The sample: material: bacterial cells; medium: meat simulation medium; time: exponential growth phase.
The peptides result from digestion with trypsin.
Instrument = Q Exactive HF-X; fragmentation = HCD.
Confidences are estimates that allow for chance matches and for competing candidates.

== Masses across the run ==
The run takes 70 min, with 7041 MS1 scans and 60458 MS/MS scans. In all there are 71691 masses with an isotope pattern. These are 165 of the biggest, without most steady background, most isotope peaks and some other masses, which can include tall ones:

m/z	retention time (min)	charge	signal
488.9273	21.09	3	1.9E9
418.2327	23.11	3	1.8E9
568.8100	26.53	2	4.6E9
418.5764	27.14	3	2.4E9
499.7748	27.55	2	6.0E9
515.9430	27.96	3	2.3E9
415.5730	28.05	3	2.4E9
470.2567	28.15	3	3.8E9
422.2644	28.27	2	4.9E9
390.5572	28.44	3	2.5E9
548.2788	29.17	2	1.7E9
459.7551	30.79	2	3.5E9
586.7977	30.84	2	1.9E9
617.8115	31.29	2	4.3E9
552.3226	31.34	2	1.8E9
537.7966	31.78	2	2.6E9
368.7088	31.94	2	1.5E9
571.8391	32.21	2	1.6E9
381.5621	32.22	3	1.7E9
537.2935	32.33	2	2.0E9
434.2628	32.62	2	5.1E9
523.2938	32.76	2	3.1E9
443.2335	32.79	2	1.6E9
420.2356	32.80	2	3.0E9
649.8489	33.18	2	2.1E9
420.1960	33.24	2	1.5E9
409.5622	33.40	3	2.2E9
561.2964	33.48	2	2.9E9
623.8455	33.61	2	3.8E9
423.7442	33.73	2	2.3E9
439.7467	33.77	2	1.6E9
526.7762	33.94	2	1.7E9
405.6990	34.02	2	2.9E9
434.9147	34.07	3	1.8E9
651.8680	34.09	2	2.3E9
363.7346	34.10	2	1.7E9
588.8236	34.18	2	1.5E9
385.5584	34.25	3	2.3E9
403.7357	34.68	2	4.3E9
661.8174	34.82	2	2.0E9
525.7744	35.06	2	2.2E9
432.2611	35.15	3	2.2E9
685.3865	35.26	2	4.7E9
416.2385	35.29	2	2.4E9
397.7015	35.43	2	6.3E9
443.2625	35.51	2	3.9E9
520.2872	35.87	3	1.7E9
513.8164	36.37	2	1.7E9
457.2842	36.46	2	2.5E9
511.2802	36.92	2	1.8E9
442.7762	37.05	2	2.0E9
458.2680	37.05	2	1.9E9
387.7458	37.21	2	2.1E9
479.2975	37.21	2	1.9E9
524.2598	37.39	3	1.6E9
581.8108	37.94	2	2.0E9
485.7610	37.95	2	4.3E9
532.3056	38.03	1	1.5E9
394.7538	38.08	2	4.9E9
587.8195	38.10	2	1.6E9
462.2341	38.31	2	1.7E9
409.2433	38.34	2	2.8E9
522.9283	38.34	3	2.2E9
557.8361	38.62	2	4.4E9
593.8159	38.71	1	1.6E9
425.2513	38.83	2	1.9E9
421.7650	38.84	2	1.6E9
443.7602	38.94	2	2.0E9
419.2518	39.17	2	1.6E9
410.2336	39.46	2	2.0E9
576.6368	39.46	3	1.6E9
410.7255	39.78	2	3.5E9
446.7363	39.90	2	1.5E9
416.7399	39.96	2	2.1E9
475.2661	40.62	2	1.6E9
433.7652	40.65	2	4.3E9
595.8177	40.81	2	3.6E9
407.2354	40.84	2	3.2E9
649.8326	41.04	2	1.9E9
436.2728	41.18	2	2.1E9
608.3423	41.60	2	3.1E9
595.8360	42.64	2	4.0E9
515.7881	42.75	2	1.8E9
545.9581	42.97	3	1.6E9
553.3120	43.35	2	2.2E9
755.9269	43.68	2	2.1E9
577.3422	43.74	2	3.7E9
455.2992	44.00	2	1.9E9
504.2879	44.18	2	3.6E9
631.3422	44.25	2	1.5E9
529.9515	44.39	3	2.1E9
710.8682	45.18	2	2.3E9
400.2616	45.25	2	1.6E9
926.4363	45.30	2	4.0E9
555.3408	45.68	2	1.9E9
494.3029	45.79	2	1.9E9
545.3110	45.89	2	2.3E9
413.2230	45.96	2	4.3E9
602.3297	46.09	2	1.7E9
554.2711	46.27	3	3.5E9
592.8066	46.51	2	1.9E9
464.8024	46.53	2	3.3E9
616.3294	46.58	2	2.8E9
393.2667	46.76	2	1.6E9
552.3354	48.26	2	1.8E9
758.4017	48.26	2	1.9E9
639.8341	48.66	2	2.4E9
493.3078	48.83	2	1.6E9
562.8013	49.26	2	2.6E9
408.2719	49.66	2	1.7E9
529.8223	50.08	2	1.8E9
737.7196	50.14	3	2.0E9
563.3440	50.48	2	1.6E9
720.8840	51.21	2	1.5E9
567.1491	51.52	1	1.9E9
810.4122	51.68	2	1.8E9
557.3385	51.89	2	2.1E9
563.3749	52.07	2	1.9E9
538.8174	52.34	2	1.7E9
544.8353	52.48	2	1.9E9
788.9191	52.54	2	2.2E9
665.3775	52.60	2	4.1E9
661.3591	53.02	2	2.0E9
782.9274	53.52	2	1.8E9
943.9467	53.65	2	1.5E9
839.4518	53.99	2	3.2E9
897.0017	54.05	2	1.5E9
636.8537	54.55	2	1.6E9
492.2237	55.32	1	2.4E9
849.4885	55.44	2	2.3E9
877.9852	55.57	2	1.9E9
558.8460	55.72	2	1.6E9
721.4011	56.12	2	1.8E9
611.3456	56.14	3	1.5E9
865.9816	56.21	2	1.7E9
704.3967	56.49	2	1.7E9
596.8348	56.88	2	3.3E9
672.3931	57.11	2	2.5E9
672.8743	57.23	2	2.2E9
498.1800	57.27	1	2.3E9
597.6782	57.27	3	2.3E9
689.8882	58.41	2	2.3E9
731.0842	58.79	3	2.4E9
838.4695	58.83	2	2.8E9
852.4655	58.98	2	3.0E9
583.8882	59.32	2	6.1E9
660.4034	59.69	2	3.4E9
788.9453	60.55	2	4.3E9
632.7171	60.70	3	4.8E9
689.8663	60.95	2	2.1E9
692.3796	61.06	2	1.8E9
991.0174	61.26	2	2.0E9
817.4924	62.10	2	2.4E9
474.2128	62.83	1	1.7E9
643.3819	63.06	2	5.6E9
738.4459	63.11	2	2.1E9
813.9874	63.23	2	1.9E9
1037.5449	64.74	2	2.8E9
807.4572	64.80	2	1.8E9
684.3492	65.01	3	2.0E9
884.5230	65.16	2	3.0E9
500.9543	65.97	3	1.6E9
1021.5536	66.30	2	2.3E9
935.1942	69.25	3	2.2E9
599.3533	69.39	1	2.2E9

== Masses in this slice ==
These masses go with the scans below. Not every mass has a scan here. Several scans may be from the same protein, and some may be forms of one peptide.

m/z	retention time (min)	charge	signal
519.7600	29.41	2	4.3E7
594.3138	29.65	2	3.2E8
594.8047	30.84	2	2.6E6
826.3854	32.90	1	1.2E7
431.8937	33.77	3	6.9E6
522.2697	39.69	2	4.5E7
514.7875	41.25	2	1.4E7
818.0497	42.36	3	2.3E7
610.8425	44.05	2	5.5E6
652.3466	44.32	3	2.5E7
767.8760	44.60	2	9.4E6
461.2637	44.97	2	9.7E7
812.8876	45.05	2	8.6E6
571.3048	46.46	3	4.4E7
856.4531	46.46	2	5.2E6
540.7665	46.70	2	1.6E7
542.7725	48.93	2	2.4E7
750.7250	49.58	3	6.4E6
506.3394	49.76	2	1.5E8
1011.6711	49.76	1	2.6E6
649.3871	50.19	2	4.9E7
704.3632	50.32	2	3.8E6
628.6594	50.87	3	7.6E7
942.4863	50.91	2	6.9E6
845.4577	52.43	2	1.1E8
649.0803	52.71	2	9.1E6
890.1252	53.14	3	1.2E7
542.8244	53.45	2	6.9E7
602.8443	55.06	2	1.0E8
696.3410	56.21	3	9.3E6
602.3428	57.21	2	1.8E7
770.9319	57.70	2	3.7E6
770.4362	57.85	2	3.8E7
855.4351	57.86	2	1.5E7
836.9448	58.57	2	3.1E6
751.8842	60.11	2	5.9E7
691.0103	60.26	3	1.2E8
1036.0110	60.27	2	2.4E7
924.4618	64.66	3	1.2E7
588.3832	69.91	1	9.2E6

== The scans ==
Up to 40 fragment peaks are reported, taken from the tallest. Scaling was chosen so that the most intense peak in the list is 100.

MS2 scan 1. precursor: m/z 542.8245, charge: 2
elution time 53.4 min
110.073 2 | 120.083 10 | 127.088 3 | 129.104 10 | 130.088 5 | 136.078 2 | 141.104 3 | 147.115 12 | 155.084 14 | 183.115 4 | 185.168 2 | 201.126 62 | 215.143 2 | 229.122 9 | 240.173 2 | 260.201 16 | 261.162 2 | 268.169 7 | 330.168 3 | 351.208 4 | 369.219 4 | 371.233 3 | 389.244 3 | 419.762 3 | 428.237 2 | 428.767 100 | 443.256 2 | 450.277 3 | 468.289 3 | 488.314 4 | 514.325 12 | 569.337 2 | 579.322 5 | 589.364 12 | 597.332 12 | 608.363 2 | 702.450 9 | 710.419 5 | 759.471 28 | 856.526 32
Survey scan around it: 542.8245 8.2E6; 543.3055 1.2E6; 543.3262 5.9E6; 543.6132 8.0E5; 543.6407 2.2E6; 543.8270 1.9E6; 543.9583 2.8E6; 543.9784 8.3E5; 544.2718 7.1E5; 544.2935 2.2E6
What it could be:
1. DLPGLTVEIK - 99%
From: Peptide ABC transporter substrate-binding protein (CNY62_02685, A0A1D2LUF9)
Fragment assignments: 428.767 y8(2+), 201.126 a2, 856.526 y8, 759.471 y7, 260.201 y2, 155.084 int PG, 597.332 b6, 147.115 y1, 589.364 y5, 129.104 y1-H2O, 229.122 b2, 702.450 y6, 268.169 int LPG, 130.088 y1-NH3, 579.322 b6-H2O, 488.314 y4, 369.219 int PGLT, 371.233 y3-H2O, 389.244 y3, 330.168 int TVE, 468.289 int PGLTV, 419.762 y8-H2O(2+), 127.088 int PG-CO, 569.337 a6, 215.143 int LT, 443.256 int LTVE

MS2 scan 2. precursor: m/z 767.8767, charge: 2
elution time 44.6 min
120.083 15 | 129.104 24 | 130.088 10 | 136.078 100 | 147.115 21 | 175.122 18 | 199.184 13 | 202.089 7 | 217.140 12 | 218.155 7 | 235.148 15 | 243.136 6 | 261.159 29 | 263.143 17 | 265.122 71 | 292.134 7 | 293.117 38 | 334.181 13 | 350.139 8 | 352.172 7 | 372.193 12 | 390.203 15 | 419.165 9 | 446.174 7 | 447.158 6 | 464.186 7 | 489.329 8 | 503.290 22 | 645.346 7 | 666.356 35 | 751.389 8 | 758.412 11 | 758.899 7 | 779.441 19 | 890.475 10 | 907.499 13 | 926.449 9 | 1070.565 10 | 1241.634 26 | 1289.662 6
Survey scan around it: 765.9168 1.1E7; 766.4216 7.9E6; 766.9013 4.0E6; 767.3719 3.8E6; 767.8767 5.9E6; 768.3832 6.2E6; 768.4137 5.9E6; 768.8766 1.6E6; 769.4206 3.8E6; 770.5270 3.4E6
What it could be:
1. YEGNYQIYLENK via the M+1 peak - 90%
From: ABC transporter ATP-binding protein (BTBSAS_140015, A0A1D2LAS6)
Fragment assignments: 136.078 immonium Y, 265.122 a2, 293.117 b2, 666.356 y5, 261.159 y2, 1241.634 y10, 129.104 y1-H2O, 503.290 y4, 147.115 y1, 779.441 y6, 390.203 y3, 907.499 y7, 372.193 y3-H2O, 1070.565 y8, 130.088 y1-NH3, 890.475 y7-NH3, 350.139 b3, 464.186 b4, 446.174 b4-H2O, 292.134 int YQ, 447.158 b4-NH3, 243.136 int LE

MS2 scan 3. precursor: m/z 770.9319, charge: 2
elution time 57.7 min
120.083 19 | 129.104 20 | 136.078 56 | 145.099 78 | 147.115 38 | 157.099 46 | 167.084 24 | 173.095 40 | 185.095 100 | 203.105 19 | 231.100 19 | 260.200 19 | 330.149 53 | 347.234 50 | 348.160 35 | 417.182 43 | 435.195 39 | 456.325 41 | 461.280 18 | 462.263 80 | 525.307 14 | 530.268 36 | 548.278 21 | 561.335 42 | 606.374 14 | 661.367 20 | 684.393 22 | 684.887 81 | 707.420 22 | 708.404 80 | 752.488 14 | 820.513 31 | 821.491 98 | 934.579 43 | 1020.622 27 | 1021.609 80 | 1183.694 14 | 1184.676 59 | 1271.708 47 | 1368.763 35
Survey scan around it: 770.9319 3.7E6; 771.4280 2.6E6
What it could be:
1. TAPSYSILFVN(+0.98)SIK - 98%
From: Peptide ABC transporter substrate-binding protein (CNY62_02685, A0A1D2LUF9)
Fragment assignments: 185.095 int PS, 821.491 y7, 684.887 y12(2+), 1021.609 y9, 462.263 y4, 708.404 y6, 145.099 a2, 1184.676 y10, 136.078 immonium Y, 330.149 int PSY-H2O, 347.234 y3, 1271.708 y11, 157.099 int PS-CO, 934.579 y8, 561.335 y5, 173.095 b2, 435.195 int PSYS, 147.115 y1, 348.160 int PSY, 1368.763 y12, 167.084 int PS-H2O, 548.278 int PSYSI, 129.104 y1-H2O, 661.367 int PSYSIL, 260.200 y2, 120.083 immonium F, 461.280 int SILF

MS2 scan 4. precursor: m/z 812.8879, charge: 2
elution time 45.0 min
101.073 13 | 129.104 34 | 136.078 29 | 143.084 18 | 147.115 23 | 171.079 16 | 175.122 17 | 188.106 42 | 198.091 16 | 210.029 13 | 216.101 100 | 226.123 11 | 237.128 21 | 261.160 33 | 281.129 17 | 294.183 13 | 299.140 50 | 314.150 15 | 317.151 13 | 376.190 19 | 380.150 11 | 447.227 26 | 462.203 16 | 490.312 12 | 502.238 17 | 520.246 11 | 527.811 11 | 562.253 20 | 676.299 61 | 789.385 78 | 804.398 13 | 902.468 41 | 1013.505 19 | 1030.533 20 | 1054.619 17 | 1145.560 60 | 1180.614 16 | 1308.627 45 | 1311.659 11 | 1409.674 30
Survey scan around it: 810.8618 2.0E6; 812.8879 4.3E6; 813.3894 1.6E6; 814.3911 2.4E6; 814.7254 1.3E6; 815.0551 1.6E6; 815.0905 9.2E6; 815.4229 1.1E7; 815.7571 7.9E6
What it could be:
1. NTTYDQLLNDADNK - 99%
From: Peptide ABC transporter substrate-binding protein (CNY62_02685, A0A1D2LUF9)
Fragment assignments: 216.101 b2, 789.385 y7, 676.299 y6, 1145.560 y10, 299.140 b3-H2O, 1308.627 y11, 188.106 a2, 902.468 y8, 129.104 y1-H2O, 261.160 y2, 1409.674 y12, 136.078 immonium Y, 447.227 y4, 147.115 y1, 562.253 y5, 1030.533 y9, 376.190 y3, 1013.505 y9-NH3, 462.203 b4-H2O, 198.091 b2-H2O, 101.073 immonium Q, 317.151 b3, 380.150 int TYD, 520.246 int YDQL

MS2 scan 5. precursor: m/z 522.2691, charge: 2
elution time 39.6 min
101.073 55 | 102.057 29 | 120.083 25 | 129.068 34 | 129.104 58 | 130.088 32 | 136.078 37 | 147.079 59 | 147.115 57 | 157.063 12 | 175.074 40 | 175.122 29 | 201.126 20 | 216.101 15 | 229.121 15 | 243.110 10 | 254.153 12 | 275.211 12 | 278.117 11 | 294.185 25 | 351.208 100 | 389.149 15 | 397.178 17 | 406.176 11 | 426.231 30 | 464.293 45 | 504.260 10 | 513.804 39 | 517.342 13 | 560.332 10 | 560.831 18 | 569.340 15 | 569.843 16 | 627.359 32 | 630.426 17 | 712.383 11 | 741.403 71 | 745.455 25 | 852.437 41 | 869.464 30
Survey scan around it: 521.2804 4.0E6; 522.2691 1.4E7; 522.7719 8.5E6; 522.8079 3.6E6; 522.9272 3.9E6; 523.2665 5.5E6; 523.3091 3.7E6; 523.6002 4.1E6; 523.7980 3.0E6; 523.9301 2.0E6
What it could be:
1. SSQNYIGFK - 99%
From: Peptide ABC transporter substrate-binding protein (CNY62_02685, A0A1D2LUF9)
Fragment assignments: 351.208 y3, 741.403 y6, 147.079 a2, 129.104 y1-H2O, 147.115 y1, 101.073 immonium Q, 464.293 y4, 852.437 y7-NH3, 175.074 b2, 136.078 immonium Y, 627.359 y5, 130.088 y1-NH3, 869.464 y7, 120.083 immonium F, 294.185 y2, 216.101 int SQ, 157.063 b2-H2O, 278.117 int NY, 406.176 int QNY, 243.110 int QN

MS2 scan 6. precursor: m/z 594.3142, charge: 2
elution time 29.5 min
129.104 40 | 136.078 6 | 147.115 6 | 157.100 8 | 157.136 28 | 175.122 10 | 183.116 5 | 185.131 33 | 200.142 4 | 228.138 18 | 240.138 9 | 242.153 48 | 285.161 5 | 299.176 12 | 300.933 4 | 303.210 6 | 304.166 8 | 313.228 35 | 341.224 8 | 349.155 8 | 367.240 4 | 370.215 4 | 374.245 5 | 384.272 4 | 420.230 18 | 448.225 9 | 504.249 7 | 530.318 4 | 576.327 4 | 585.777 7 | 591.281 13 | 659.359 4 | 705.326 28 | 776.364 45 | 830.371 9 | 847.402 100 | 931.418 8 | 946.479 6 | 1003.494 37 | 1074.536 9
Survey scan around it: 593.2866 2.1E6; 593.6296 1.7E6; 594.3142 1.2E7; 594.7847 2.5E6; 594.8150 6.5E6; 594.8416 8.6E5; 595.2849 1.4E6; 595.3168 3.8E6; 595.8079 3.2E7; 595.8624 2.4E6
What it could be:
1. LAGVAANSAEER - 99%
From: Ethanolamine ammonia-lyase large subunit (eutB, A0A1D2LK93)
Fragment assignments: 847.402 y8, 242.153 b3, 776.364 y7, 129.104 int GV-CO, 1003.494 y10, 313.228 a4, 185.131 b2, 705.326 y6, 157.136 a2, 228.138 int AGV, 591.281 y5, 299.176 int AGVA, 175.122 y1, 1074.536 y11, 830.371 y8-NH3, 304.166 y2, 157.100 int GV, 341.224 b4, 504.249 y4, 946.479 y9

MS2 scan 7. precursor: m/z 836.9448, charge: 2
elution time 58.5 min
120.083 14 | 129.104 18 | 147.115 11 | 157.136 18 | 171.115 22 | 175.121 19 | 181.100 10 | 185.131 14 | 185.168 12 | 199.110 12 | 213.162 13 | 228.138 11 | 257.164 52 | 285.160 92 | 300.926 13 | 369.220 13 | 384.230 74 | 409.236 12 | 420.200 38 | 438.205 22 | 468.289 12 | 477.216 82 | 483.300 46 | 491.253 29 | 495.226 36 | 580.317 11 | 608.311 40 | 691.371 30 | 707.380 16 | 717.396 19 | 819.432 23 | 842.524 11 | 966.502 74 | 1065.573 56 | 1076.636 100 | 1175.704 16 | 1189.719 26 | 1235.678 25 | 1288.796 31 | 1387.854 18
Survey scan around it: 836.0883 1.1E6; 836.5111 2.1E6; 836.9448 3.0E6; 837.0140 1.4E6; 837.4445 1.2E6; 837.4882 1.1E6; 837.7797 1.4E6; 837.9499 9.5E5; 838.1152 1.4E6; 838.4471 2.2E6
What it could be:
1. (-17.03)-QGAPTGLVFQSIAGSEK - 99%
From: Ethanolamine ammonia-lyase large subunit (eutB, A0A1D2LK93)
Fragment assignments: 477.216 b6-H2O, 966.502 y9, 1065.573 y10, 608.311 b7, 495.226 b6, 691.371 y7, 491.253 y5, 1235.678 y12, 819.432 y8, 171.115 int GL, 438.205 b5, 717.396 y14(2+), 157.136 int IA-CO, 129.104 y1-H2O, 707.380 b8, 120.083 immonium F, 185.131 int IA, 369.220 int PTGL, 213.162 int LV, 199.110 int PT, 185.168 int LV-CO, 468.289 int PTGLV, 147.115 y1, 580.317 a7, 181.100 int PT-H2O

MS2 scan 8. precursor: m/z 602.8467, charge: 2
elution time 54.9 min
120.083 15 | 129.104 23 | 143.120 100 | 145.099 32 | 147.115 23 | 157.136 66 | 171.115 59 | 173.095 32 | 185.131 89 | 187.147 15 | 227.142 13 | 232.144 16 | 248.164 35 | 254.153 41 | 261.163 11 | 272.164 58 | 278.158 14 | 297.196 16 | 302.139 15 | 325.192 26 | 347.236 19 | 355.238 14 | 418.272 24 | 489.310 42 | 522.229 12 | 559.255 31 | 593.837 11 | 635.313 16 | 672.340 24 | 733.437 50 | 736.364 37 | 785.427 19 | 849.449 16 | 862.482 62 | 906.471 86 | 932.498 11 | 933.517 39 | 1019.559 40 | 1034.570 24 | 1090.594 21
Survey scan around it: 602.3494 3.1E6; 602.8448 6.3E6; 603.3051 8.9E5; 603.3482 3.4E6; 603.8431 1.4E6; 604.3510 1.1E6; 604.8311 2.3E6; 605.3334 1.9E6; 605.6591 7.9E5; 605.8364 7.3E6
What it could be:
1. GLTAEMIAAVTK - 90%
From: Ethanolamine ammonia-lyase large subunit (eutB, A0A1D2LK93)
Fragment assignments: 143.120 a2, 185.131 int IA, 157.136 int IA-CO, 862.482 y8, 171.115 b2, 272.164 b3, 733.437 y7, 489.310 y5, 254.153 b3-H2O, 933.517 y9, 248.164 y2, 145.099 int TA-CO, 173.095 int TA, 325.192 b4-H2O, 1034.570 y10, 418.272 y4, 147.115 y1, 129.104 y1-H2O, 347.236 y3, 302.139 int TAE, 355.238 int IAAV, 593.837 parent-H2O(2+)

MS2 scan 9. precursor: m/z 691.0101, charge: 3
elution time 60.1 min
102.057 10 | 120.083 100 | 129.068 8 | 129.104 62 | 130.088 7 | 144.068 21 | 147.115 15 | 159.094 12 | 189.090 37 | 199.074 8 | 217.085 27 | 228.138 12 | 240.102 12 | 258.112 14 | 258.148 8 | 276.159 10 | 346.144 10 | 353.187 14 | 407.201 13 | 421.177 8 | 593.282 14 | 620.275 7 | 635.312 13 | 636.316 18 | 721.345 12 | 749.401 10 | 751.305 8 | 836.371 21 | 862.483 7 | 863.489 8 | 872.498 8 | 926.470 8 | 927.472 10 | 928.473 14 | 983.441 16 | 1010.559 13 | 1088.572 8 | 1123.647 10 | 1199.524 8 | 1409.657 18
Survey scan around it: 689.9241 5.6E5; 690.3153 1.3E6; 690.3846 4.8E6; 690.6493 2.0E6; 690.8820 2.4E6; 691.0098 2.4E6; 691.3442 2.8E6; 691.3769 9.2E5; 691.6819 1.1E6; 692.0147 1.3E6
What it could be:
1. DTFGLKPISEFDQWMEK - 99%
From: Ethanolamine ammonia-lyase large subunit (eutB, A0A1D2LK93)
Fragment assignments: 120.083 immonium F, 129.104 y1-H2O, 189.090 a2, 217.085 b2, 836.371 y6, 1409.657 y11, 983.441 y7, 147.115 y1, 593.282 y4, 407.201 y3, 721.345 y5, 159.094 immonium W, 346.144 b3-H2O, 276.159 y2, 102.057 immonium E, 199.074 b2-H2O, 258.148 y2-H2O, 1199.524 y9, 872.498 b8, 1088.572 b10, 421.177 b4, 130.088 y1-NH3

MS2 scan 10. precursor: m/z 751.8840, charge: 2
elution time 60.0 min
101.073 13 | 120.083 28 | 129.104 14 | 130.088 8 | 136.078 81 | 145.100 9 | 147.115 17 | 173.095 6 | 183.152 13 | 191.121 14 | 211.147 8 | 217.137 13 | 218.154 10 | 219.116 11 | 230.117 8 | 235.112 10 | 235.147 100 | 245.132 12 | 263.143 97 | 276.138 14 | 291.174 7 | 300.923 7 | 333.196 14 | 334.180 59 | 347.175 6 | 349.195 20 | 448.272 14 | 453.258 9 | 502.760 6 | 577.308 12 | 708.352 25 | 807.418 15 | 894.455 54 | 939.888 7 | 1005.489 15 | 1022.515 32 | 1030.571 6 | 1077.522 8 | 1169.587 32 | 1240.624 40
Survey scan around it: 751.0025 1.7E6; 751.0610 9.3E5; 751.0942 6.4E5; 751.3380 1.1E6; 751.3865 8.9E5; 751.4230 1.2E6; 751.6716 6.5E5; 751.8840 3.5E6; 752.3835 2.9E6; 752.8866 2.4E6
What it could be:
1. VYAFQSVMEVMAK - 99%
From: Ethanolamine ammonia-lyase large subunit (eutB, A0A1D2LK93)
Fragment assignments: 235.147 a2, 263.143 b2, 136.078 immonium Y, 334.180 b3, 894.455 y8, 1240.624 y11, 1022.515 y9, 1169.587 y10, 120.083 immonium F, 708.352 y6, 349.195 y3, 147.115 y1, 1005.489 y9-NH3, 807.418 y7, 129.104 y1-H2O, 191.121 int AF-CO, 276.138 int FQ, 101.073 immonium Q, 577.308 y5, 245.132 b2-H2O, 219.116 int AF, 218.154 y2, 235.112 int YA, 130.088 y1-NH3, 502.760 y9-H2O(2+), 347.175 int AFQ

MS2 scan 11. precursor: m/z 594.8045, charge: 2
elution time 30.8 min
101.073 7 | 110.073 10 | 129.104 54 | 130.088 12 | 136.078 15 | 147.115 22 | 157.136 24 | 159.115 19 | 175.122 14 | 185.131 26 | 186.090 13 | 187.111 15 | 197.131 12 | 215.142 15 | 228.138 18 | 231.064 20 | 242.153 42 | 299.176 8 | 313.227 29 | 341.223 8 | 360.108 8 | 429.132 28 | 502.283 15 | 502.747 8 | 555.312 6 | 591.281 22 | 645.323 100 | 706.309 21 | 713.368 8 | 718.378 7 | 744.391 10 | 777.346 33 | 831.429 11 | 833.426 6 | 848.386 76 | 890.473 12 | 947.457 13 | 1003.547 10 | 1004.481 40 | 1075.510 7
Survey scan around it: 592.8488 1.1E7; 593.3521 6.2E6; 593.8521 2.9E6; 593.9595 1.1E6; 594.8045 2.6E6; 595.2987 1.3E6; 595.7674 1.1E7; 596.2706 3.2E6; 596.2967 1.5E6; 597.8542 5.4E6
Relative to scan 6, the neutral mass is about 0.98 Da heavier. The peaks in common include scan 6's b2, b3, b4, y1 and y5. Moved by the same mass: scan 6's y6 to 706.309, y7 to 777.346, y8 to 848.386, y9 to 947.457, y10 to 1004.481.
What it could be:
1. LAGVAAN(+0.98)SAEER - 99%
From: Ethanolamine ammonia-lyase large subunit (eutB, A0A1D2LK93)
Fragment assignments: 848.386 y8, 242.153 b3, 1004.481 y10, 777.346 y7, 313.227 a4, 185.131 b2, 157.136 a2, 591.281 y5, 706.309 y6, 228.138 int AGV, 175.122 y1, 947.457 y9, 299.176 int AGVA, 502.747 y10(2+), 341.223 b4, 1075.510 y11

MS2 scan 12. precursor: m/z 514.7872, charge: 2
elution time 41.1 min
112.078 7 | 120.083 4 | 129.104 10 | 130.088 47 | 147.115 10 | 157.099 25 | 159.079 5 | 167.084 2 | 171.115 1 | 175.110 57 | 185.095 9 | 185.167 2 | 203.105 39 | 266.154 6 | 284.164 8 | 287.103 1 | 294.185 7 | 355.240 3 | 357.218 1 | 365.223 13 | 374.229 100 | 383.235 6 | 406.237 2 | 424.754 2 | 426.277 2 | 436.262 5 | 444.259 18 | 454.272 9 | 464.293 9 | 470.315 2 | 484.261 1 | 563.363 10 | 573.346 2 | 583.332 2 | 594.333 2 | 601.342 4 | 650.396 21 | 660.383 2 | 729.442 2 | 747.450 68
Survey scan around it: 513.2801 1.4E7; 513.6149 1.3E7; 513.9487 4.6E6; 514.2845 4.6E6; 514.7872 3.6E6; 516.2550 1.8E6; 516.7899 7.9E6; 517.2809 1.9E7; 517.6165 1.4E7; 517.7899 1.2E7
What it could be: no confident match

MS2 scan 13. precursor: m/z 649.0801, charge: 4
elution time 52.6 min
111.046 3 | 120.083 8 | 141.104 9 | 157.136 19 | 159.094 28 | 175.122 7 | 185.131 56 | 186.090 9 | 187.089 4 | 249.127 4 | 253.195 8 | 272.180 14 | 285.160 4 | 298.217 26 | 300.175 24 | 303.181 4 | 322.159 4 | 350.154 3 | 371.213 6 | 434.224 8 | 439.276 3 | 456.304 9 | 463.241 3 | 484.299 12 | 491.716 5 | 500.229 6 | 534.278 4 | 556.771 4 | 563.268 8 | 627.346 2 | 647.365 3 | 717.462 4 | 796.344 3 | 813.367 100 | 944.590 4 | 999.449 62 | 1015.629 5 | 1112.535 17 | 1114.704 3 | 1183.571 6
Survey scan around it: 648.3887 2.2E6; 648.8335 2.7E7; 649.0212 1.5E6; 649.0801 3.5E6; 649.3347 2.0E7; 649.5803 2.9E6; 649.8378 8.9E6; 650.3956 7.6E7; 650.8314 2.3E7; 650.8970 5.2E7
What it could be: no confident match

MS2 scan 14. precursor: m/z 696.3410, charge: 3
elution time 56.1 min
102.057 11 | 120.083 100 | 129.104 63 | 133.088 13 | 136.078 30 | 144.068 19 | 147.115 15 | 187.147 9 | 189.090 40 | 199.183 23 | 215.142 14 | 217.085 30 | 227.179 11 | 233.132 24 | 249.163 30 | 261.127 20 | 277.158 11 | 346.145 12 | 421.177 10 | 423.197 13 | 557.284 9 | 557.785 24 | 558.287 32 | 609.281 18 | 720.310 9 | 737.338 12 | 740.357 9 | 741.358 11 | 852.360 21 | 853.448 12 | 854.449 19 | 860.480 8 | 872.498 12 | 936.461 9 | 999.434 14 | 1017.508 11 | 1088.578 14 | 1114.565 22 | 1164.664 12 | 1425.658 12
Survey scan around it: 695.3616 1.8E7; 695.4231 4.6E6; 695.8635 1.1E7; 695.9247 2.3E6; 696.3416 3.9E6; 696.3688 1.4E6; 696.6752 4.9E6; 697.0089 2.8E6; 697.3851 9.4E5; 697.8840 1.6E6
Compared with scan 9, this peptide measures about 15.99 Da heavier. Shared peaks include scan 9's b2, b4, b8, b10 and y1. Shifted by that mass: that scan's y3 to 423.197, y4 to 609.281, y5 to 737.338, y6 to 852.360, y7 to 999.434.
What it could be:
1. DTFGLKPISEFDQWM(+15.99)EK - 99%
From: Ethanolamine ammonia-lyase large subunit (eutB, A0A1D2LK93)
Fragment assignments: 120.083 immonium F, 129.104 y1-H2O, 189.090 a2, 217.085 b2, 852.360 y6, 609.281 y4, 147.115 y1, 1088.578 b10, 999.434 y7, 423.197 y3, 1425.658 y11, 872.498 b8, 346.145 b3-H2O, 737.338 y5, 102.057 immonium E, 421.177 b4, 720.310 y5-NH3

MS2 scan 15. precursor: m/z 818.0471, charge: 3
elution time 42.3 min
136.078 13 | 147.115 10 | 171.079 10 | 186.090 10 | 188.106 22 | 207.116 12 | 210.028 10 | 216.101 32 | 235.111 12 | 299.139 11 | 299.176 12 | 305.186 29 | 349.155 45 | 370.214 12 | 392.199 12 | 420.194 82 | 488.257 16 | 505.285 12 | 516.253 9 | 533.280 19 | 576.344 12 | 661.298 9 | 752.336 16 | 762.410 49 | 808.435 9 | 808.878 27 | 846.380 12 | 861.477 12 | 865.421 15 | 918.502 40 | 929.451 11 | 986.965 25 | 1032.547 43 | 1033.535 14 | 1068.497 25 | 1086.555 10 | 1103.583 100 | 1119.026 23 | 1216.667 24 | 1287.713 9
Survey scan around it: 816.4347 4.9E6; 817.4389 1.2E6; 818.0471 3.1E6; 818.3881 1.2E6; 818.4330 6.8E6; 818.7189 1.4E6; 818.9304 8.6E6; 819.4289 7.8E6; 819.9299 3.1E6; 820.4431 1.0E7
What it could be:
1. NTTYDQLLNDADNKNAGNDEAR - 90%
From: Peptide ABC transporter substrate-binding protein (CNY62_02685, A0A1D2LUF9)
Fragment assignments: 216.101 b2, 808.878 y15(2+), 986.965 y18(2+), 1068.497 y19(2+), 1119.026 y20(2+), 188.106 y3(2+), 752.336 y14(2+), 865.421 y16(2+), 136.078 immonium Y, 846.380 y8, 299.139 b3-H2O, 929.451 y17(2+), 661.298 y6
Probable second peptide in the scan: AYNAIANGVGETAVSAK (2+), giving 147.115 y1, 235.111 b2, 305.186 y3, 349.155 b3, 420.194 b4, 533.280 b5, 576.344 y6, 762.410 y8, 861.477 y9, 918.502 y10, 1032.547 y11, 1103.583 y12, 1216.667 y13, 1287.713 y14

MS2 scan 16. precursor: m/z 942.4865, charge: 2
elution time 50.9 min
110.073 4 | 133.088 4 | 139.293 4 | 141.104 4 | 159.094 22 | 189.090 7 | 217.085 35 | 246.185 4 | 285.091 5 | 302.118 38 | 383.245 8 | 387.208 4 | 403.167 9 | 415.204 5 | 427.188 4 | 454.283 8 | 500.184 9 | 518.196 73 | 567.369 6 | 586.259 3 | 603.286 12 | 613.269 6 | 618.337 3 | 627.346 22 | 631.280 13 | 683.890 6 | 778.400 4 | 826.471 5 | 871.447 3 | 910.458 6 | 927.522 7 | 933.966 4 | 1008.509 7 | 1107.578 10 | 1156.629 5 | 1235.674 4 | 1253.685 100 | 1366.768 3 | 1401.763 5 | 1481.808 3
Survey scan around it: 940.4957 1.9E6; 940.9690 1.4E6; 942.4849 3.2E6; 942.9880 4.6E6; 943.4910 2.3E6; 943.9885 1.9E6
What it could be:
1. SEWDIPTQTC(+57.02)VLAHVK - 99%
From: Ethanolamine ammonia-lyase large subunit (eutB, A0A1D2LK93)
Fragment assignments: 1253.685 y11, 518.196 b4, 302.118 int WD, 217.085 b2, 159.094 immonium W, 627.346 y11(2+), 631.280 b5, 603.286 a5, 403.167 b3, 500.184 b4-H2O, 383.245 y3, 454.283 y4, 189.090 a2, 927.522 y8, 683.890 y12(2+), 567.369 y5, 613.269 b5-H2O, 415.204 int WDI, 1156.629 y10, 826.471 y7, 933.966 parent-NH3(2+), 1235.674 y11-H2O, 246.185 y2, 110.073 immonium H, 1366.768 y12, 618.337 y11-H2O(2+), 1481.808 y13

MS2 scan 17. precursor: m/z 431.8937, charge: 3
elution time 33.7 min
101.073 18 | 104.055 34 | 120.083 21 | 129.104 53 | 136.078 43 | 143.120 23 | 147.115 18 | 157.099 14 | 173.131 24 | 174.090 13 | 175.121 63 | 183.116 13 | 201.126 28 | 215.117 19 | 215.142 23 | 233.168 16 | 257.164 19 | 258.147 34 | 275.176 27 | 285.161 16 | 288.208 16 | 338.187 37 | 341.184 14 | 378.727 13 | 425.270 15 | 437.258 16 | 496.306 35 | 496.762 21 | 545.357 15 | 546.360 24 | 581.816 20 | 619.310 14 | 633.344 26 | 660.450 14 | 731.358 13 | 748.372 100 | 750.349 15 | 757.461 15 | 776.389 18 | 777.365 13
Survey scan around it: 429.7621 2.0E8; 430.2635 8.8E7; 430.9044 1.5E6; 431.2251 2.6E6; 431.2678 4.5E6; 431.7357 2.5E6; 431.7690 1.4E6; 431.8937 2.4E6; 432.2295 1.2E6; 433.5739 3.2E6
What it could be: none found

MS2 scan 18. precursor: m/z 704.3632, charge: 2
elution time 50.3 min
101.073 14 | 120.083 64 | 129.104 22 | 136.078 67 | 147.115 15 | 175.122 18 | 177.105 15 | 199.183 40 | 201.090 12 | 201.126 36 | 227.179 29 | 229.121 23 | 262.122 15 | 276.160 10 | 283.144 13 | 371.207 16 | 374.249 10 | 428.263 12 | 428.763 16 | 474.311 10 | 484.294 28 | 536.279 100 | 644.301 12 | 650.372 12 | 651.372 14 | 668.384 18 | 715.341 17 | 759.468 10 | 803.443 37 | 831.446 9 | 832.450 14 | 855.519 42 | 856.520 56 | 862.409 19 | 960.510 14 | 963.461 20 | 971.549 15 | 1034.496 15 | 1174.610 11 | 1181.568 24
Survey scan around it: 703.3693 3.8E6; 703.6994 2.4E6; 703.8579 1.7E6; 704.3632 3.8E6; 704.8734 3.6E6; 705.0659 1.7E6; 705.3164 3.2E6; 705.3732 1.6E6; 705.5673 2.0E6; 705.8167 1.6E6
What it could be:
1. DLFNNPAVPYEK via the M+1 peak - 85%
From: Ethanolamine ammonia-lyase large subunit (eutB, A0A1D2LK93)
Fragment assignments: 536.279 y4, 136.078 immonium Y, 120.083 immonium F, 803.443 y7, 201.126 a2, 229.121 b2, 129.104 y1-H2O, 147.115 y1, 283.144 int NPA, 276.160 y2

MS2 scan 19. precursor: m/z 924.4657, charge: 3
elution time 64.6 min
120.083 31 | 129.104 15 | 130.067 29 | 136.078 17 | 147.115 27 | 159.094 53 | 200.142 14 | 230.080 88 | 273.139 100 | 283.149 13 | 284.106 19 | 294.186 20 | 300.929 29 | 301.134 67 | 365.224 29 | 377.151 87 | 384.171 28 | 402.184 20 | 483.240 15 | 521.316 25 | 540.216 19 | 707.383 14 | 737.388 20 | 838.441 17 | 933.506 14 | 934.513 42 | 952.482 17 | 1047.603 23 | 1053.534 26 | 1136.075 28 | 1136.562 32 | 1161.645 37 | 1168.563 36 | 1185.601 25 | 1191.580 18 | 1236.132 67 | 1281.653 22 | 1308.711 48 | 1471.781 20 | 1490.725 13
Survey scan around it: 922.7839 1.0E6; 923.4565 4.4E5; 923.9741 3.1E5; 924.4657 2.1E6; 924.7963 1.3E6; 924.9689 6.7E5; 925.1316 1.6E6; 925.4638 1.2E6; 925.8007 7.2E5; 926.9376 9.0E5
What it could be:
1. NWTVEEFREWLLDTNTTDFNIK - 90%
From: Ethanolamine ammonia-lyase large subunit (eutB, A0A1D2LK93)
Fragment assignments: 273.139 a2, 377.151 int DFN, 1236.132 y20(2+), 301.134 b2, 159.094 immonium W, 1168.563 y10, 120.083 immonium F, 384.171 b3-H2O, 1136.075 y18(2+), 147.115 y1, 1053.534 y9, 521.316 y4, 1185.601 y19(2+), 1281.653 y11, 737.388 y6, 402.184 b3, 284.106 b2-NH3, 952.482 y8, 838.441 y7, 483.240 b4-H2O, 129.104 y1-H2O, 1490.725 b11

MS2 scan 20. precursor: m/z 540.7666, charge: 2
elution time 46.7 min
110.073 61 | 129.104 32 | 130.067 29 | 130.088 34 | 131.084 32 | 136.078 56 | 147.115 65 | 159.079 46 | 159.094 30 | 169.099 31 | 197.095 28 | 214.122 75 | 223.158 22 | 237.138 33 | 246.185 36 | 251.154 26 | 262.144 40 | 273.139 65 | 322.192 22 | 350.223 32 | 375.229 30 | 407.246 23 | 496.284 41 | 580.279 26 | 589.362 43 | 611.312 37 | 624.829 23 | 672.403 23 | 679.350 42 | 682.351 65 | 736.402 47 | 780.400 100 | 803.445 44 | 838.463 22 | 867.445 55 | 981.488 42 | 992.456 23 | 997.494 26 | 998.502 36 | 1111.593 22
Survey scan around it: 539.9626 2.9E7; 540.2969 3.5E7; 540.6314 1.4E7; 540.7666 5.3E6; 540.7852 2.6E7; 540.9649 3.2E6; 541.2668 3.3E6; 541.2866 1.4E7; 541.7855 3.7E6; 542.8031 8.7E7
What it could be:
1. NWTVEEFR - 99%
From: Ethanolamine ammonia-lyase large subunit (eutB, A0A1D2LK93)
Fragment assignments: 780.400 y6, 273.139 a2, 679.350 y5, 159.094 immonium W, 580.279 y4, 322.192 y2

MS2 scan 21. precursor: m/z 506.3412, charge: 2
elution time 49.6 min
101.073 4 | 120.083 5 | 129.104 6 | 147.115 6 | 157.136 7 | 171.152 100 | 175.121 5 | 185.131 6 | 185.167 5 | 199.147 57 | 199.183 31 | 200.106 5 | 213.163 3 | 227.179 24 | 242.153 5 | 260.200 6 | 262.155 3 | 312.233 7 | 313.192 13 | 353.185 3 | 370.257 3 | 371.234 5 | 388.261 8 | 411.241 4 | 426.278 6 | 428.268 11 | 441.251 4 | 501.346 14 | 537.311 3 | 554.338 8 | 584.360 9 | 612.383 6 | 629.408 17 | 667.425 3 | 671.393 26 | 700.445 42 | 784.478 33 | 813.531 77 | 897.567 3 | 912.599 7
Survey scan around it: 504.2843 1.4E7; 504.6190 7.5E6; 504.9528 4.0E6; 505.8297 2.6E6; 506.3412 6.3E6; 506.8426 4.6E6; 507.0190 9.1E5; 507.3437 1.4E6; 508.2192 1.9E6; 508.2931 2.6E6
What it could be:
1. VVLAQLQLK - 99%
From: Ethanolamine ammonia-lyase large subunit (eutB, A0A1D2LK93)
Fragment assignments: 171.152 a2, 813.531 y7, 199.147 b2, 700.445 y6, 629.408 y5, 501.346 y4, 313.192 int LAQ, 388.261 y3, 912.599 y8, 312.233 b3, 157.136 int LA-CO, 612.383 y5-NH3, 185.131 int LA, 129.104 y1-H2O, 426.278 int LAQL, 147.115 y1, 260.200 y2, 242.153 int QL, 371.234 y3-NH3, 185.167 int VL-CO, 200.106 int AQ, 101.073 immonium Q, 441.251 int AQLQ, 213.163 int VL

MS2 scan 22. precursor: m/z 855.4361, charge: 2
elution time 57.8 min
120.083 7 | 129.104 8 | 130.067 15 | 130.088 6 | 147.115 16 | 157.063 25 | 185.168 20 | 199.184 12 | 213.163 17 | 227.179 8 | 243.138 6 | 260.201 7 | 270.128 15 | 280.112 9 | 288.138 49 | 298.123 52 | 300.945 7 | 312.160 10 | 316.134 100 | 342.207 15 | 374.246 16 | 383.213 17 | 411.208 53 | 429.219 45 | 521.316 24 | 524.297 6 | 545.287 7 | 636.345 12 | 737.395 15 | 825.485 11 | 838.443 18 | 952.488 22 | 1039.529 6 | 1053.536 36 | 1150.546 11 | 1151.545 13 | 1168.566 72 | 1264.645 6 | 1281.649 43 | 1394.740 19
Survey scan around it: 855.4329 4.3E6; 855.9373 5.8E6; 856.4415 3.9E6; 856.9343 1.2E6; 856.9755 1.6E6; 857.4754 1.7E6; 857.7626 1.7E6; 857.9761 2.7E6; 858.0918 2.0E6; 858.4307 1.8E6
Relative to scan 19, this peptide measures about 1061.52 Da lighter. Recurring here: that scan's y1, y4, y6, y7, y8, y9, y10 and y11. Moved by the same mass: scan 19's b11 to 429.219 (b3 here).
What it could be:
1. EWLLDTNTTDFNIK - 99%
From: Ethanolamine ammonia-lyase large subunit (eutB, A0A1D2LK93)
Fragment assignments: 316.134 b2, 1168.566 y10, 411.208 b3-H2O, 298.123 b2-H2O, 288.138 a2, 429.219 b3, 1281.649 y11, 1053.536 y9, 521.316 y4, 952.488 y8, 1394.740 y12, 838.443 y7, 147.115 y1, 374.246 y3, 737.395 y6, 342.207 int LLD, 1151.545 y10-NH3, 636.345 y5, 199.184 int LL-CO, 1150.546 y10-H2O, 227.179 int LL, 129.104 y1-H2O, 260.201 y2, 120.083 immonium F, 130.088 y1-NH3, 524.297 b4-H2O

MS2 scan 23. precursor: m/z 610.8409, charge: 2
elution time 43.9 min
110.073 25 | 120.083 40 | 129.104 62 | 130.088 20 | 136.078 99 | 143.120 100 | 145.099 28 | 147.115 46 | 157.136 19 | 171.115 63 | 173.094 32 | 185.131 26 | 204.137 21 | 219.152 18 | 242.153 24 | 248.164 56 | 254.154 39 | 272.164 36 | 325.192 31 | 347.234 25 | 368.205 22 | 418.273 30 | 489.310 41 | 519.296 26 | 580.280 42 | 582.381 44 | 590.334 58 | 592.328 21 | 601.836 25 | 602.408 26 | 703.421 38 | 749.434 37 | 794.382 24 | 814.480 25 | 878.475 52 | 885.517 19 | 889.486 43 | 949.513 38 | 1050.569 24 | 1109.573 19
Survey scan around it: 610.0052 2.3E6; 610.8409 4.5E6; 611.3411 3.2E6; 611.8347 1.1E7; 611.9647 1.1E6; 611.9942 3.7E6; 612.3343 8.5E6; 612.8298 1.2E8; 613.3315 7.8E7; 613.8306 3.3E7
Compared with scan 8, this peptide measures about 15.99 Da heavier. The peaks in common include that scan's b2, b3, y1, y2, y3, y4 and y5. Moved by the same mass: that scan's y7 to 749.434, y8 to 878.475, y9 to 949.513, y10 to 1050.569.
What it could be:
1. GLTAEM(+15.99)IAAVTK - 99%
From: Ethanolamine ammonia-lyase large subunit (eutB, A0A1D2LK93)
Fragment assignments: 143.120 a2, 171.115 b2, 129.104 y1-H2O, 248.164 y2, 878.475 y8, 147.115 y1, 489.310 y5, 254.154 b3-H2O, 949.513 y9, 749.434 y7, 272.164 b3, 173.094 int TA, 325.192 b4-H2O, 418.273 y4, 145.099 int TA-CO, 185.131 int IA, 601.836 parent-H2O(2+), 347.234 y3, 814.480 y8-CH4SO, 1050.569 y10, 242.153 int AAV, 130.088 y1-NH3, 885.517 y9-CH4SO, 157.136 int IA-CO
Probable second peptide in the scan: LGYGEIATVSGR (2+), giving 519.296 y5, 590.334 y6, 703.421 y7, 889.486 y9, 1109.573 y11

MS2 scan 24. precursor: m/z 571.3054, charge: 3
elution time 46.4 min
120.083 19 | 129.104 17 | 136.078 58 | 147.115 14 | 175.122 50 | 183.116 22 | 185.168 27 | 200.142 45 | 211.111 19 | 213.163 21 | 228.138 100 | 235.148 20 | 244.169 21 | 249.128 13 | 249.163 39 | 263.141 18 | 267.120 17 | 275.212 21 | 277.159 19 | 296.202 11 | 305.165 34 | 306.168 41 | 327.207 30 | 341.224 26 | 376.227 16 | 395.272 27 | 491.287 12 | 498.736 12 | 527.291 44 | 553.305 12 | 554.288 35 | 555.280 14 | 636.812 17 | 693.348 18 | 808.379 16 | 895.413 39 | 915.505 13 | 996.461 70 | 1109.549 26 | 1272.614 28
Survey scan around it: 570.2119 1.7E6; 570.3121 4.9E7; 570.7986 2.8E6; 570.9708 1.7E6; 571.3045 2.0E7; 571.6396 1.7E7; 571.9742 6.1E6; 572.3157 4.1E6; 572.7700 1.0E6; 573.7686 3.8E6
What it could be:
1. INLVYLTSDSDTDKK - 99%
From: Peptide ABC transporter substrate-binding protein (CNY62_02685, A0A1D2LUF9)
Fragment assignments: 228.138 b2, 996.461 y9, 136.078 immonium Y, 200.142 a2, 895.413 y8, 249.163 int YL-CO, 327.207 int NLV, 1272.614 y11, 185.168 int LV-CO, 1109.549 y10, 341.224 b3, 213.163 int LV, 275.212 y2, 235.148 int VY-CO, 211.111 b2-NH3, 277.159 int YL, 263.141 int VY, 693.348 y6, 636.812 y11(2+), 129.104 y1-H2O, 808.379 y7, 376.227 int LVY, 147.115 y1, 555.280 y10(2+), 491.287 y4, 498.736 y9(2+)

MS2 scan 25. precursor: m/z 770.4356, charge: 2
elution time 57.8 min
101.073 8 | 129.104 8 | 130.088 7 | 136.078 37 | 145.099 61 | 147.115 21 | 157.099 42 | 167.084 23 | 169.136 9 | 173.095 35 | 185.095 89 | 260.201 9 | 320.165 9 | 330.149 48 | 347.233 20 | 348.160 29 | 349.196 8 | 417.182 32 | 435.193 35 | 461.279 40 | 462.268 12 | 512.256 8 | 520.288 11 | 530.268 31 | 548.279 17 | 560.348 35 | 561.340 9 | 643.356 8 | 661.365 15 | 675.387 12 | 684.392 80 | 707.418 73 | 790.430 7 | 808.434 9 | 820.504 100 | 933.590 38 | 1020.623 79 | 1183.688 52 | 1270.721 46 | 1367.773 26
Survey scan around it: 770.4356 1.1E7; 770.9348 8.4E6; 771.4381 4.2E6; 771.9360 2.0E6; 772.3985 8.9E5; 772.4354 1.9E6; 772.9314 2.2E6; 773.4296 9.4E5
Relative to scan 3, the neutral mass is about 0.99 Da lighter. Recurring here: that scan's b2, y1, y2 and y3. Shifted by that mass: scan 3's y4 to 461.279, y5 to 560.348, y6 to 707.418, y7 to 820.504, y8 to 933.590.
What it could be:
1. TAPSYSILFVNSIK - 99%
From: Peptide ABC transporter substrate-binding protein (CNY62_02685, A0A1D2LUF9)
Fragment assignments: 820.504 y7, 185.095 int PS, 684.392 y12(2+), 1020.623 y9, 707.418 y6, 145.099 a2, 1183.688 y10, 330.149 int PSY-H2O, 1270.721 y11, 157.099 int PS-CO, 461.279 y4, 933.590 y8, 136.078 immonium Y, 435.193 int PSYS, 560.348 y5, 173.095 b2, 348.160 int PSY, 1367.773 y12, 167.084 int PS-H2O, 147.115 y1, 347.233 y3, 548.279 int PSYSI, 661.365 int PSYSIL, 675.387 y12-H2O(2+), 260.201 y2, 129.104 y1-H2O, 130.088 y1-NH3

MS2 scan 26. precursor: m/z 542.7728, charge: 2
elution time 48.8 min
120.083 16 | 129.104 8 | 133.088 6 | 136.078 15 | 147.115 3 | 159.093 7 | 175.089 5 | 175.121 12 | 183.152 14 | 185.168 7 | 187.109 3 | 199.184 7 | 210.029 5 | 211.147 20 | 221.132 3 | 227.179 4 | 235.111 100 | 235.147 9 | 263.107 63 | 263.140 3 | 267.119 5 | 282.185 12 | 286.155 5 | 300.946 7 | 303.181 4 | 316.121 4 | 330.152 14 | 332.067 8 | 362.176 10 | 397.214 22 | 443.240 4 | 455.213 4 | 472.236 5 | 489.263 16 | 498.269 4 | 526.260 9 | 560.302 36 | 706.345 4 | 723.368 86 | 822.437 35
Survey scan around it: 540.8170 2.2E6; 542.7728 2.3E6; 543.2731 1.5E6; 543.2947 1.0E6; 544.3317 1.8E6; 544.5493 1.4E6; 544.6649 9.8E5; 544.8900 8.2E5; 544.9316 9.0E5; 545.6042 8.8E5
What it could be:
1. DFVYAWQR - 99%
From: Peptide ABC transporter substrate-binding protein (CNY62_02685, A0A1D2LUF9)
Fragment assignments: 235.111 a2, 723.368 y5, 263.107 b2, 560.302 y4, 822.437 y6, 489.263 y3, 120.083 immonium F, 136.078 immonium Y, 175.121 y1, 362.176 b3, 159.093 immonium W, 472.236 y3-NH3, 286.155 y2-NH3, 303.181 y2, 706.345 y5-NH3

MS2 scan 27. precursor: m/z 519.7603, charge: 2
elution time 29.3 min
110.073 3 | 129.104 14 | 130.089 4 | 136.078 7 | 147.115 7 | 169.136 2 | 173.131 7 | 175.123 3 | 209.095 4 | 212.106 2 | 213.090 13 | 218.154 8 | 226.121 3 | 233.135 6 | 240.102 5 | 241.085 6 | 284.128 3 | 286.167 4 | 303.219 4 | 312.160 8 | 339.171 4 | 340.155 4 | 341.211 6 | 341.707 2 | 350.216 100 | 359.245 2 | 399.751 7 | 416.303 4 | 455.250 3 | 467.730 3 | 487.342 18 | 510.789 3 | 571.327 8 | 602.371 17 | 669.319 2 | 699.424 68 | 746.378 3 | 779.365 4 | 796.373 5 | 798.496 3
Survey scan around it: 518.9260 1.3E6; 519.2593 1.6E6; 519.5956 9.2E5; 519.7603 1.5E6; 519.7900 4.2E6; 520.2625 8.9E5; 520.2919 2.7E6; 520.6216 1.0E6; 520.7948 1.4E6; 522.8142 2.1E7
What it could be:
1. NKNYWDAK - 90%
From: Peptide ABC transporter substrate-binding protein (CNY62_02685, A0A1D2LUF9)
Fragment assignments: 218.154 y2, 136.078 immonium Y, 147.115 y1, 796.373 y6, 130.089 y1-NH3, 339.171 b3-H2O, 340.155 b3-NH3, 226.121 b2-NH3

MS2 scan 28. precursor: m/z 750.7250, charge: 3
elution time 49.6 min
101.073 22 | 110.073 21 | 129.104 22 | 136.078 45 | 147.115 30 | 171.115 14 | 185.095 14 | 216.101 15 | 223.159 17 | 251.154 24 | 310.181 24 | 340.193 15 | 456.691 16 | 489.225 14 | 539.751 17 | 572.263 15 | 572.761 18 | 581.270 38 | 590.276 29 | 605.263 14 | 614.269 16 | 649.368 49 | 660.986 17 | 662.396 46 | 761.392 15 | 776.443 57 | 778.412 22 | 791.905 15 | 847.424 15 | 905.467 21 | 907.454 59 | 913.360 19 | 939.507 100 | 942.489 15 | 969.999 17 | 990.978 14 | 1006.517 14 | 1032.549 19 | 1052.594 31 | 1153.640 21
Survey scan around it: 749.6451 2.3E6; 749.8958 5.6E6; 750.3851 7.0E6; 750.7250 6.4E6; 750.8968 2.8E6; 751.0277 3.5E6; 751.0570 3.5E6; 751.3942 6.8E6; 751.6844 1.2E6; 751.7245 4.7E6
What it could be:
1. QGDKYGTSSATTLYNGPFTLK via the M+1 peak - 90%
From: Peptide ABC transporter substrate-binding protein (CNY62_02685, A0A1D2LUF9)
Fragment assignments: 939.507 y8, 776.443 y7, 662.396 y6, 136.078 immonium Y, 1052.594 y9, 147.115 y1, 590.276 b12-H2O(2+), 129.104 y1-H2O, 101.073 a1, 1153.640 y10, 539.751 b11-H2O(2+), 489.225 b10-H2O(2+)

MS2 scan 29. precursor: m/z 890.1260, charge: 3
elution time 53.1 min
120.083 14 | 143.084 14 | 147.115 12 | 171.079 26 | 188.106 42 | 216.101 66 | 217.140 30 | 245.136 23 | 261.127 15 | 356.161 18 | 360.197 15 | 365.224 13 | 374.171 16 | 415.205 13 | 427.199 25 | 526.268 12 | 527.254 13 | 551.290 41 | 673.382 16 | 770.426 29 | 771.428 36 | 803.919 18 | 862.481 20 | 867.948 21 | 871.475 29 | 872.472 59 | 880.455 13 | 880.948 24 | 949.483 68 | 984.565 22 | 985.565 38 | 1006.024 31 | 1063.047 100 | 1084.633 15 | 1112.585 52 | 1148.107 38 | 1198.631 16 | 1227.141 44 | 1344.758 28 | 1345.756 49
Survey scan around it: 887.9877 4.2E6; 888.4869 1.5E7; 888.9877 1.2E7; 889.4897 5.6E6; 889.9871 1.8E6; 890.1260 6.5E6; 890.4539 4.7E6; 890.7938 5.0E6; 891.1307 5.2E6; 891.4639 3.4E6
What it could be:
1. NTGTAVNLYQSGDVDRVVLDGEFAK - 99%
From: Peptide ABC transporter substrate-binding protein (CNY62_02685, A0A1D2LUF9)
Fragment assignments: 1063.047 y19(2+), 949.483 y17(2+), 216.101 b2, 1112.585 y20(2+), 1227.141 y23(2+), 188.106 a2, 551.290 y5, 1148.107 y21(2+), 1006.024 y18(2+), 427.199 b5-H2O, 867.948 y16(2+), 803.919 y15(2+), 356.161 b4-H2O, 1198.631 y22(2+), 374.171 b4, 120.083 immonium F, 527.254 b6-NH3, 365.224 y3, 147.115 y1, 526.268 b6-H2O

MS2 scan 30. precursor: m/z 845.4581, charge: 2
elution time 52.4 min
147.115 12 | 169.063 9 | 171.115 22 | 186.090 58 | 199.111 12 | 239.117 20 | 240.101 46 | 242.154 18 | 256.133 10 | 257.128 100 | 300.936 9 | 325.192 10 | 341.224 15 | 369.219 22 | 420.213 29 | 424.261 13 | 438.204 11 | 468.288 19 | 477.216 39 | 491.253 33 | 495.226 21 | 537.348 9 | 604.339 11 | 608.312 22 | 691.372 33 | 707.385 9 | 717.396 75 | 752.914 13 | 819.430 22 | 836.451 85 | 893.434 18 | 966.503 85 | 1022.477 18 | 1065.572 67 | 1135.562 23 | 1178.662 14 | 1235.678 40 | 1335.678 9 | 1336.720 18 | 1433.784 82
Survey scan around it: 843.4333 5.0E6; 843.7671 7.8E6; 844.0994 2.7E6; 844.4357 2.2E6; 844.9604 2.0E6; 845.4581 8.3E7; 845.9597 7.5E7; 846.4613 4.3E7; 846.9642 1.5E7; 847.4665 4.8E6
Against scan 7, this peptide measures about 17.03 Da heavier. The peaks in common include that scan's y1, y5, y7, y8, y9, y10, y12 and y14(2+).
What it could be:
1. QGAPTGLVFQSIAGSEK - 99%
From: Ethanolamine ammonia-lyase large subunit (eutB, A0A1D2LK93)
Fragment assignments: 257.128 b3, 836.451 parent-H2O(2+), 966.503 y9, 1433.784 y14, 717.396 y14(2+), 1065.572 y10, 186.090 b2, 240.101 b3-NH3, 1235.678 y12, 491.253 y5, 691.372 y7, 420.213 y4, 819.430 y8, 369.219 int PTGL, 171.115 int GL, 608.312 b7-NH3, 495.226 b6-NH3, 239.117 b3-H2O, 468.288 int PTGLV, 1336.720 y13, 242.154 int IAG, 1178.662 y11, 752.914 y15(2+), 199.111 int PT, 147.115 y1, 604.339 y6, 438.204 b5-NH3, 256.133 int PTG, 707.385 b8-NH3, 169.063 b2-NH3

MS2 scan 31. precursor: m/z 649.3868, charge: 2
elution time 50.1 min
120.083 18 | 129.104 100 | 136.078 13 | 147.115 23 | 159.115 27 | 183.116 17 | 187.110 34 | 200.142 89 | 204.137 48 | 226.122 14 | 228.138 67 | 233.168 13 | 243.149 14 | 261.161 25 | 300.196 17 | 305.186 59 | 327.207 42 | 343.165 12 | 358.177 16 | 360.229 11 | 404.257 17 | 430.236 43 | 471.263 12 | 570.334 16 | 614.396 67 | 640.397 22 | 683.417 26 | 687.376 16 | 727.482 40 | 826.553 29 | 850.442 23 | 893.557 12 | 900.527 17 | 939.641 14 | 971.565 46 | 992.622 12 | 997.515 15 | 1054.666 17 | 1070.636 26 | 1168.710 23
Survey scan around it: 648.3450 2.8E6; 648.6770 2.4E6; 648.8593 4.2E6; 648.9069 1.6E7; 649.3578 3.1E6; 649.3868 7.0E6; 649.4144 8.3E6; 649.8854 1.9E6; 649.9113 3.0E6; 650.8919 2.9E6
What it could be:
1. NLVAAENILVNK - 99%
From: Peptide ABC transporter substrate-binding protein (CNY62_02685, A0A1D2LUF9)
Fragment assignments: 129.104 y1-H2O, 200.142 a2, 228.138 b2, 971.565 y9, 327.207 b3, 683.417 y6-NH3, 1070.636 y10, 261.161 y2, 147.115 y1, 900.527 y8, 360.229 y3
Probable second peptide in the scan: KNDLVLPLVTGK (2+), giving 204.137 y2, 243.149 b2, 305.186 y3, 358.177 b3, 404.257 y4, 471.263 b4, 570.334 b5, 614.396 y6, 727.482 y7, 826.553 y8, 893.557 b8, 939.641 y9, 992.622 b9, 1054.666 y10, 1168.710 y11

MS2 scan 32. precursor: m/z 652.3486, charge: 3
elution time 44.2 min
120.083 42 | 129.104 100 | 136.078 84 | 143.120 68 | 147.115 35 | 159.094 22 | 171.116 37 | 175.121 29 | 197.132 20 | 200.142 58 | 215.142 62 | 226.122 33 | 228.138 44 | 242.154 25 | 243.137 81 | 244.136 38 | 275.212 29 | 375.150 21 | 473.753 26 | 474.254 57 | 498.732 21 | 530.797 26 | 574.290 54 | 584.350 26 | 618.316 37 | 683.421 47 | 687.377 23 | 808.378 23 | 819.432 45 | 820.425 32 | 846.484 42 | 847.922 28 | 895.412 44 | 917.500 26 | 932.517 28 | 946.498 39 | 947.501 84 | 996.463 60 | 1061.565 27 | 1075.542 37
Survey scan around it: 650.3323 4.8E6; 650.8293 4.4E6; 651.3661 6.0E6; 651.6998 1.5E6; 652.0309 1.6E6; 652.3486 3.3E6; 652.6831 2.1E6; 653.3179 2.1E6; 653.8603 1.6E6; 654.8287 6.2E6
Compared with scan 24, the neutral mass is about 243.13 Da heavier. Recurring here: scan 24's y1, y2, y7, y8, y9 and y9(2+). Moved by the same mass: that scan's b3 to 584.350 (b5 here).
What it could be:
1. DKINLVYLTSDSDTDKK - 99%
From: Peptide ABC transporter substrate-binding protein (CNY62_02685, A0A1D2LUF9)
Fragment assignments: 129.104 y1-H2O, 136.078 immonium Y, 996.463 y9, 683.421 b6, 895.412 y8, 846.484 b7, 244.136 b2, 147.115 y1, 226.122 b2-H2O, 275.212 y2, 584.350 b5, 808.378 y7, 498.732 y9(2+)
Probable second peptide in the scan: AGIELSNETQLK (2+), giving 242.154 b3, 819.432 y7, 932.517 y8, 1061.565 y9

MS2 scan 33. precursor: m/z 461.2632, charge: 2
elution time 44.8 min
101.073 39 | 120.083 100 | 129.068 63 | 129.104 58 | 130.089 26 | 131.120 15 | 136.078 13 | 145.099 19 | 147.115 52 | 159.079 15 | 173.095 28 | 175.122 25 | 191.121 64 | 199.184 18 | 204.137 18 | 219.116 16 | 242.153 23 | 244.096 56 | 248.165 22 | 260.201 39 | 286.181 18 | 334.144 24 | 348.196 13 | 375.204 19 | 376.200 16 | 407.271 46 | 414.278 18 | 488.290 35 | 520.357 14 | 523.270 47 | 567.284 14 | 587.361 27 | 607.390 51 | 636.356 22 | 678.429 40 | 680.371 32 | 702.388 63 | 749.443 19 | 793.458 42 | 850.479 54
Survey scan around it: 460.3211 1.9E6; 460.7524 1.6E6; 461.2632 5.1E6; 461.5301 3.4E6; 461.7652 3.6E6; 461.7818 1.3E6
What it could be:
1. AGDASIFLK - 99%
From: Ethanolamine ammonia-lyase large subunit (eutB, A0A1D2LK93)
Fragment assignments: 120.083 immonium F, 129.068 b2, 129.104 y1-H2O, 244.096 b3, 850.479 y8, 147.115 y1, 607.390 y5, 407.271 y3, 793.458 y7, 678.429 y6, 260.201 y2, 101.073 a2, 130.089 y1-NH3, 159.079 int AS, 520.357 y4, 348.196 int SIF

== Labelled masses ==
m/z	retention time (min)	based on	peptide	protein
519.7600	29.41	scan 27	NKNYWDAK	Peptide ABC transporter substrate-binding protein (A0A1D2LUF9)
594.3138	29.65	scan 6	LAGVAANSAEER	eutB
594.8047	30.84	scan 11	LAGVAAN(+0.98)SAEER	eutB
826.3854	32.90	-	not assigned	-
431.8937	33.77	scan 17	not assigned	-
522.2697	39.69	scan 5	SSQNYIGFK	Peptide ABC transporter substrate-binding protein (A0A1D2LUF9)
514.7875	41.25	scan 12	not assigned	-
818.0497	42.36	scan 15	NTTYDQLLNDADNKNAGNDEAR	Peptide ABC transporter substrate-binding protein (A0A1D2LUF9)
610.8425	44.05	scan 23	GLTAEM(+15.99)IAAVTK	eutB
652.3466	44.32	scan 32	DKINLVYLTSDSDTDKK	Peptide ABC transporter substrate-binding protein (A0A1D2LUF9)
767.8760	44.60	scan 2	YEGNYQIYLENK via the M+1 peak	ABC transporter ATP-binding protein (A0A1D2LAS6)
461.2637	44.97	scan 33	AGDASIFLK	eutB
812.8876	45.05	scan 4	NTTYDQLLNDADNK	Peptide ABC transporter substrate-binding protein (A0A1D2LUF9)
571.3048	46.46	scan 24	INLVYLTSDSDTDKK	Peptide ABC transporter substrate-binding protein (A0A1D2LUF9)
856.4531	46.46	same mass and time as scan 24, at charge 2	INLVYLTSDSDTDKK	Peptide ABC transporter substrate-binding protein (A0A1D2LUF9)
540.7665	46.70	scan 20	NWTVEEFR	eutB
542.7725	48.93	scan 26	DFVYAWQR	Peptide ABC transporter substrate-binding protein (A0A1D2LUF9)
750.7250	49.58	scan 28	QGDKYGTSSATTLYNGPFTLK via the M+1 peak	Peptide ABC transporter substrate-binding protein (A0A1D2LUF9)
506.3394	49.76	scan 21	VVLAQLQLK	eutB
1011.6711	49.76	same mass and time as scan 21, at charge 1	VVLAQLQLK	eutB
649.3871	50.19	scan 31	NLVAAENILVNK	Peptide ABC transporter substrate-binding protein (A0A1D2LUF9)
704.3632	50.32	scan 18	DLFNNPAVPYEK via the M+1 peak	eutB
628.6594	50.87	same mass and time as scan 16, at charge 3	SEWDIPTQTC(+57.02)VLAHVK	eutB
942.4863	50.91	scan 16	SEWDIPTQTC(+57.02)VLAHVK	eutB
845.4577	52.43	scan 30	QGAPTGLVFQSIAGSEK	eutB
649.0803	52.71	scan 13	not assigned	-
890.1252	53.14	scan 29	NTGTAVNLYQSGDVDRVVLDGEFAK	Peptide ABC transporter substrate-binding protein (A0A1D2LUF9)
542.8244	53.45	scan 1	DLPGLTVEIK	Peptide ABC transporter substrate-binding protein (A0A1D2LUF9)
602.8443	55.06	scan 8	GLTAEMIAAVTK	eutB
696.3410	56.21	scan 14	DTFGLKPISEFDQWM(+15.99)EK	eutB
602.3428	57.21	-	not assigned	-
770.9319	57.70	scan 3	TAPSYSILFVN(+0.98)SIK	Peptide ABC transporter substrate-binding protein (A0A1D2LUF9)
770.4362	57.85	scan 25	TAPSYSILFVNSIK	Peptide ABC transporter substrate-binding protein (A0A1D2LUF9)
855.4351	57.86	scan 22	EWLLDTNTTDFNIK	eutB
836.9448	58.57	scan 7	(-17.03)-QGAPTGLVFQSIAGSEK	eutB
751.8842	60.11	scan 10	VYAFQSVMEVMAK	eutB
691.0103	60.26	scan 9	DTFGLKPISEFDQWMEK	eutB
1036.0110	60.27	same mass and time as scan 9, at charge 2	DTFGLKPISEFDQWMEK	eutB
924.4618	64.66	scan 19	NWTVEEFREWLLDTNTTDFNIK	eutB
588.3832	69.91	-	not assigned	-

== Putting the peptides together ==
- Scans 1, 3, 4, 5, 15, 24, 25, 26, 27, 28, 29, 31 and 32: 12 peptides of Peptide ABC transporter substrate-binding protein (CNY62_02685, A0A1D2LUF9). These scans cover residues 120-127, 133-146, 202-222, 236-243, 257-281, 387-403, 415-424, 465-495 and 498-509 of its 549 residues.
- Scans 6, 7, 8, 9, 10, 11, 14, 16, 18, 19, 20, 21, 22, 23, 30 and 33: 12 peptides of Ethanolamine ammonia-lyase large subunit (eutB, A0A1D2LK93). These scans cover residues 11-23, 33-44, 49-69, 90-111, 116-127, 214-229, 237-253, 417-433 and 446-454 of its 454 residues.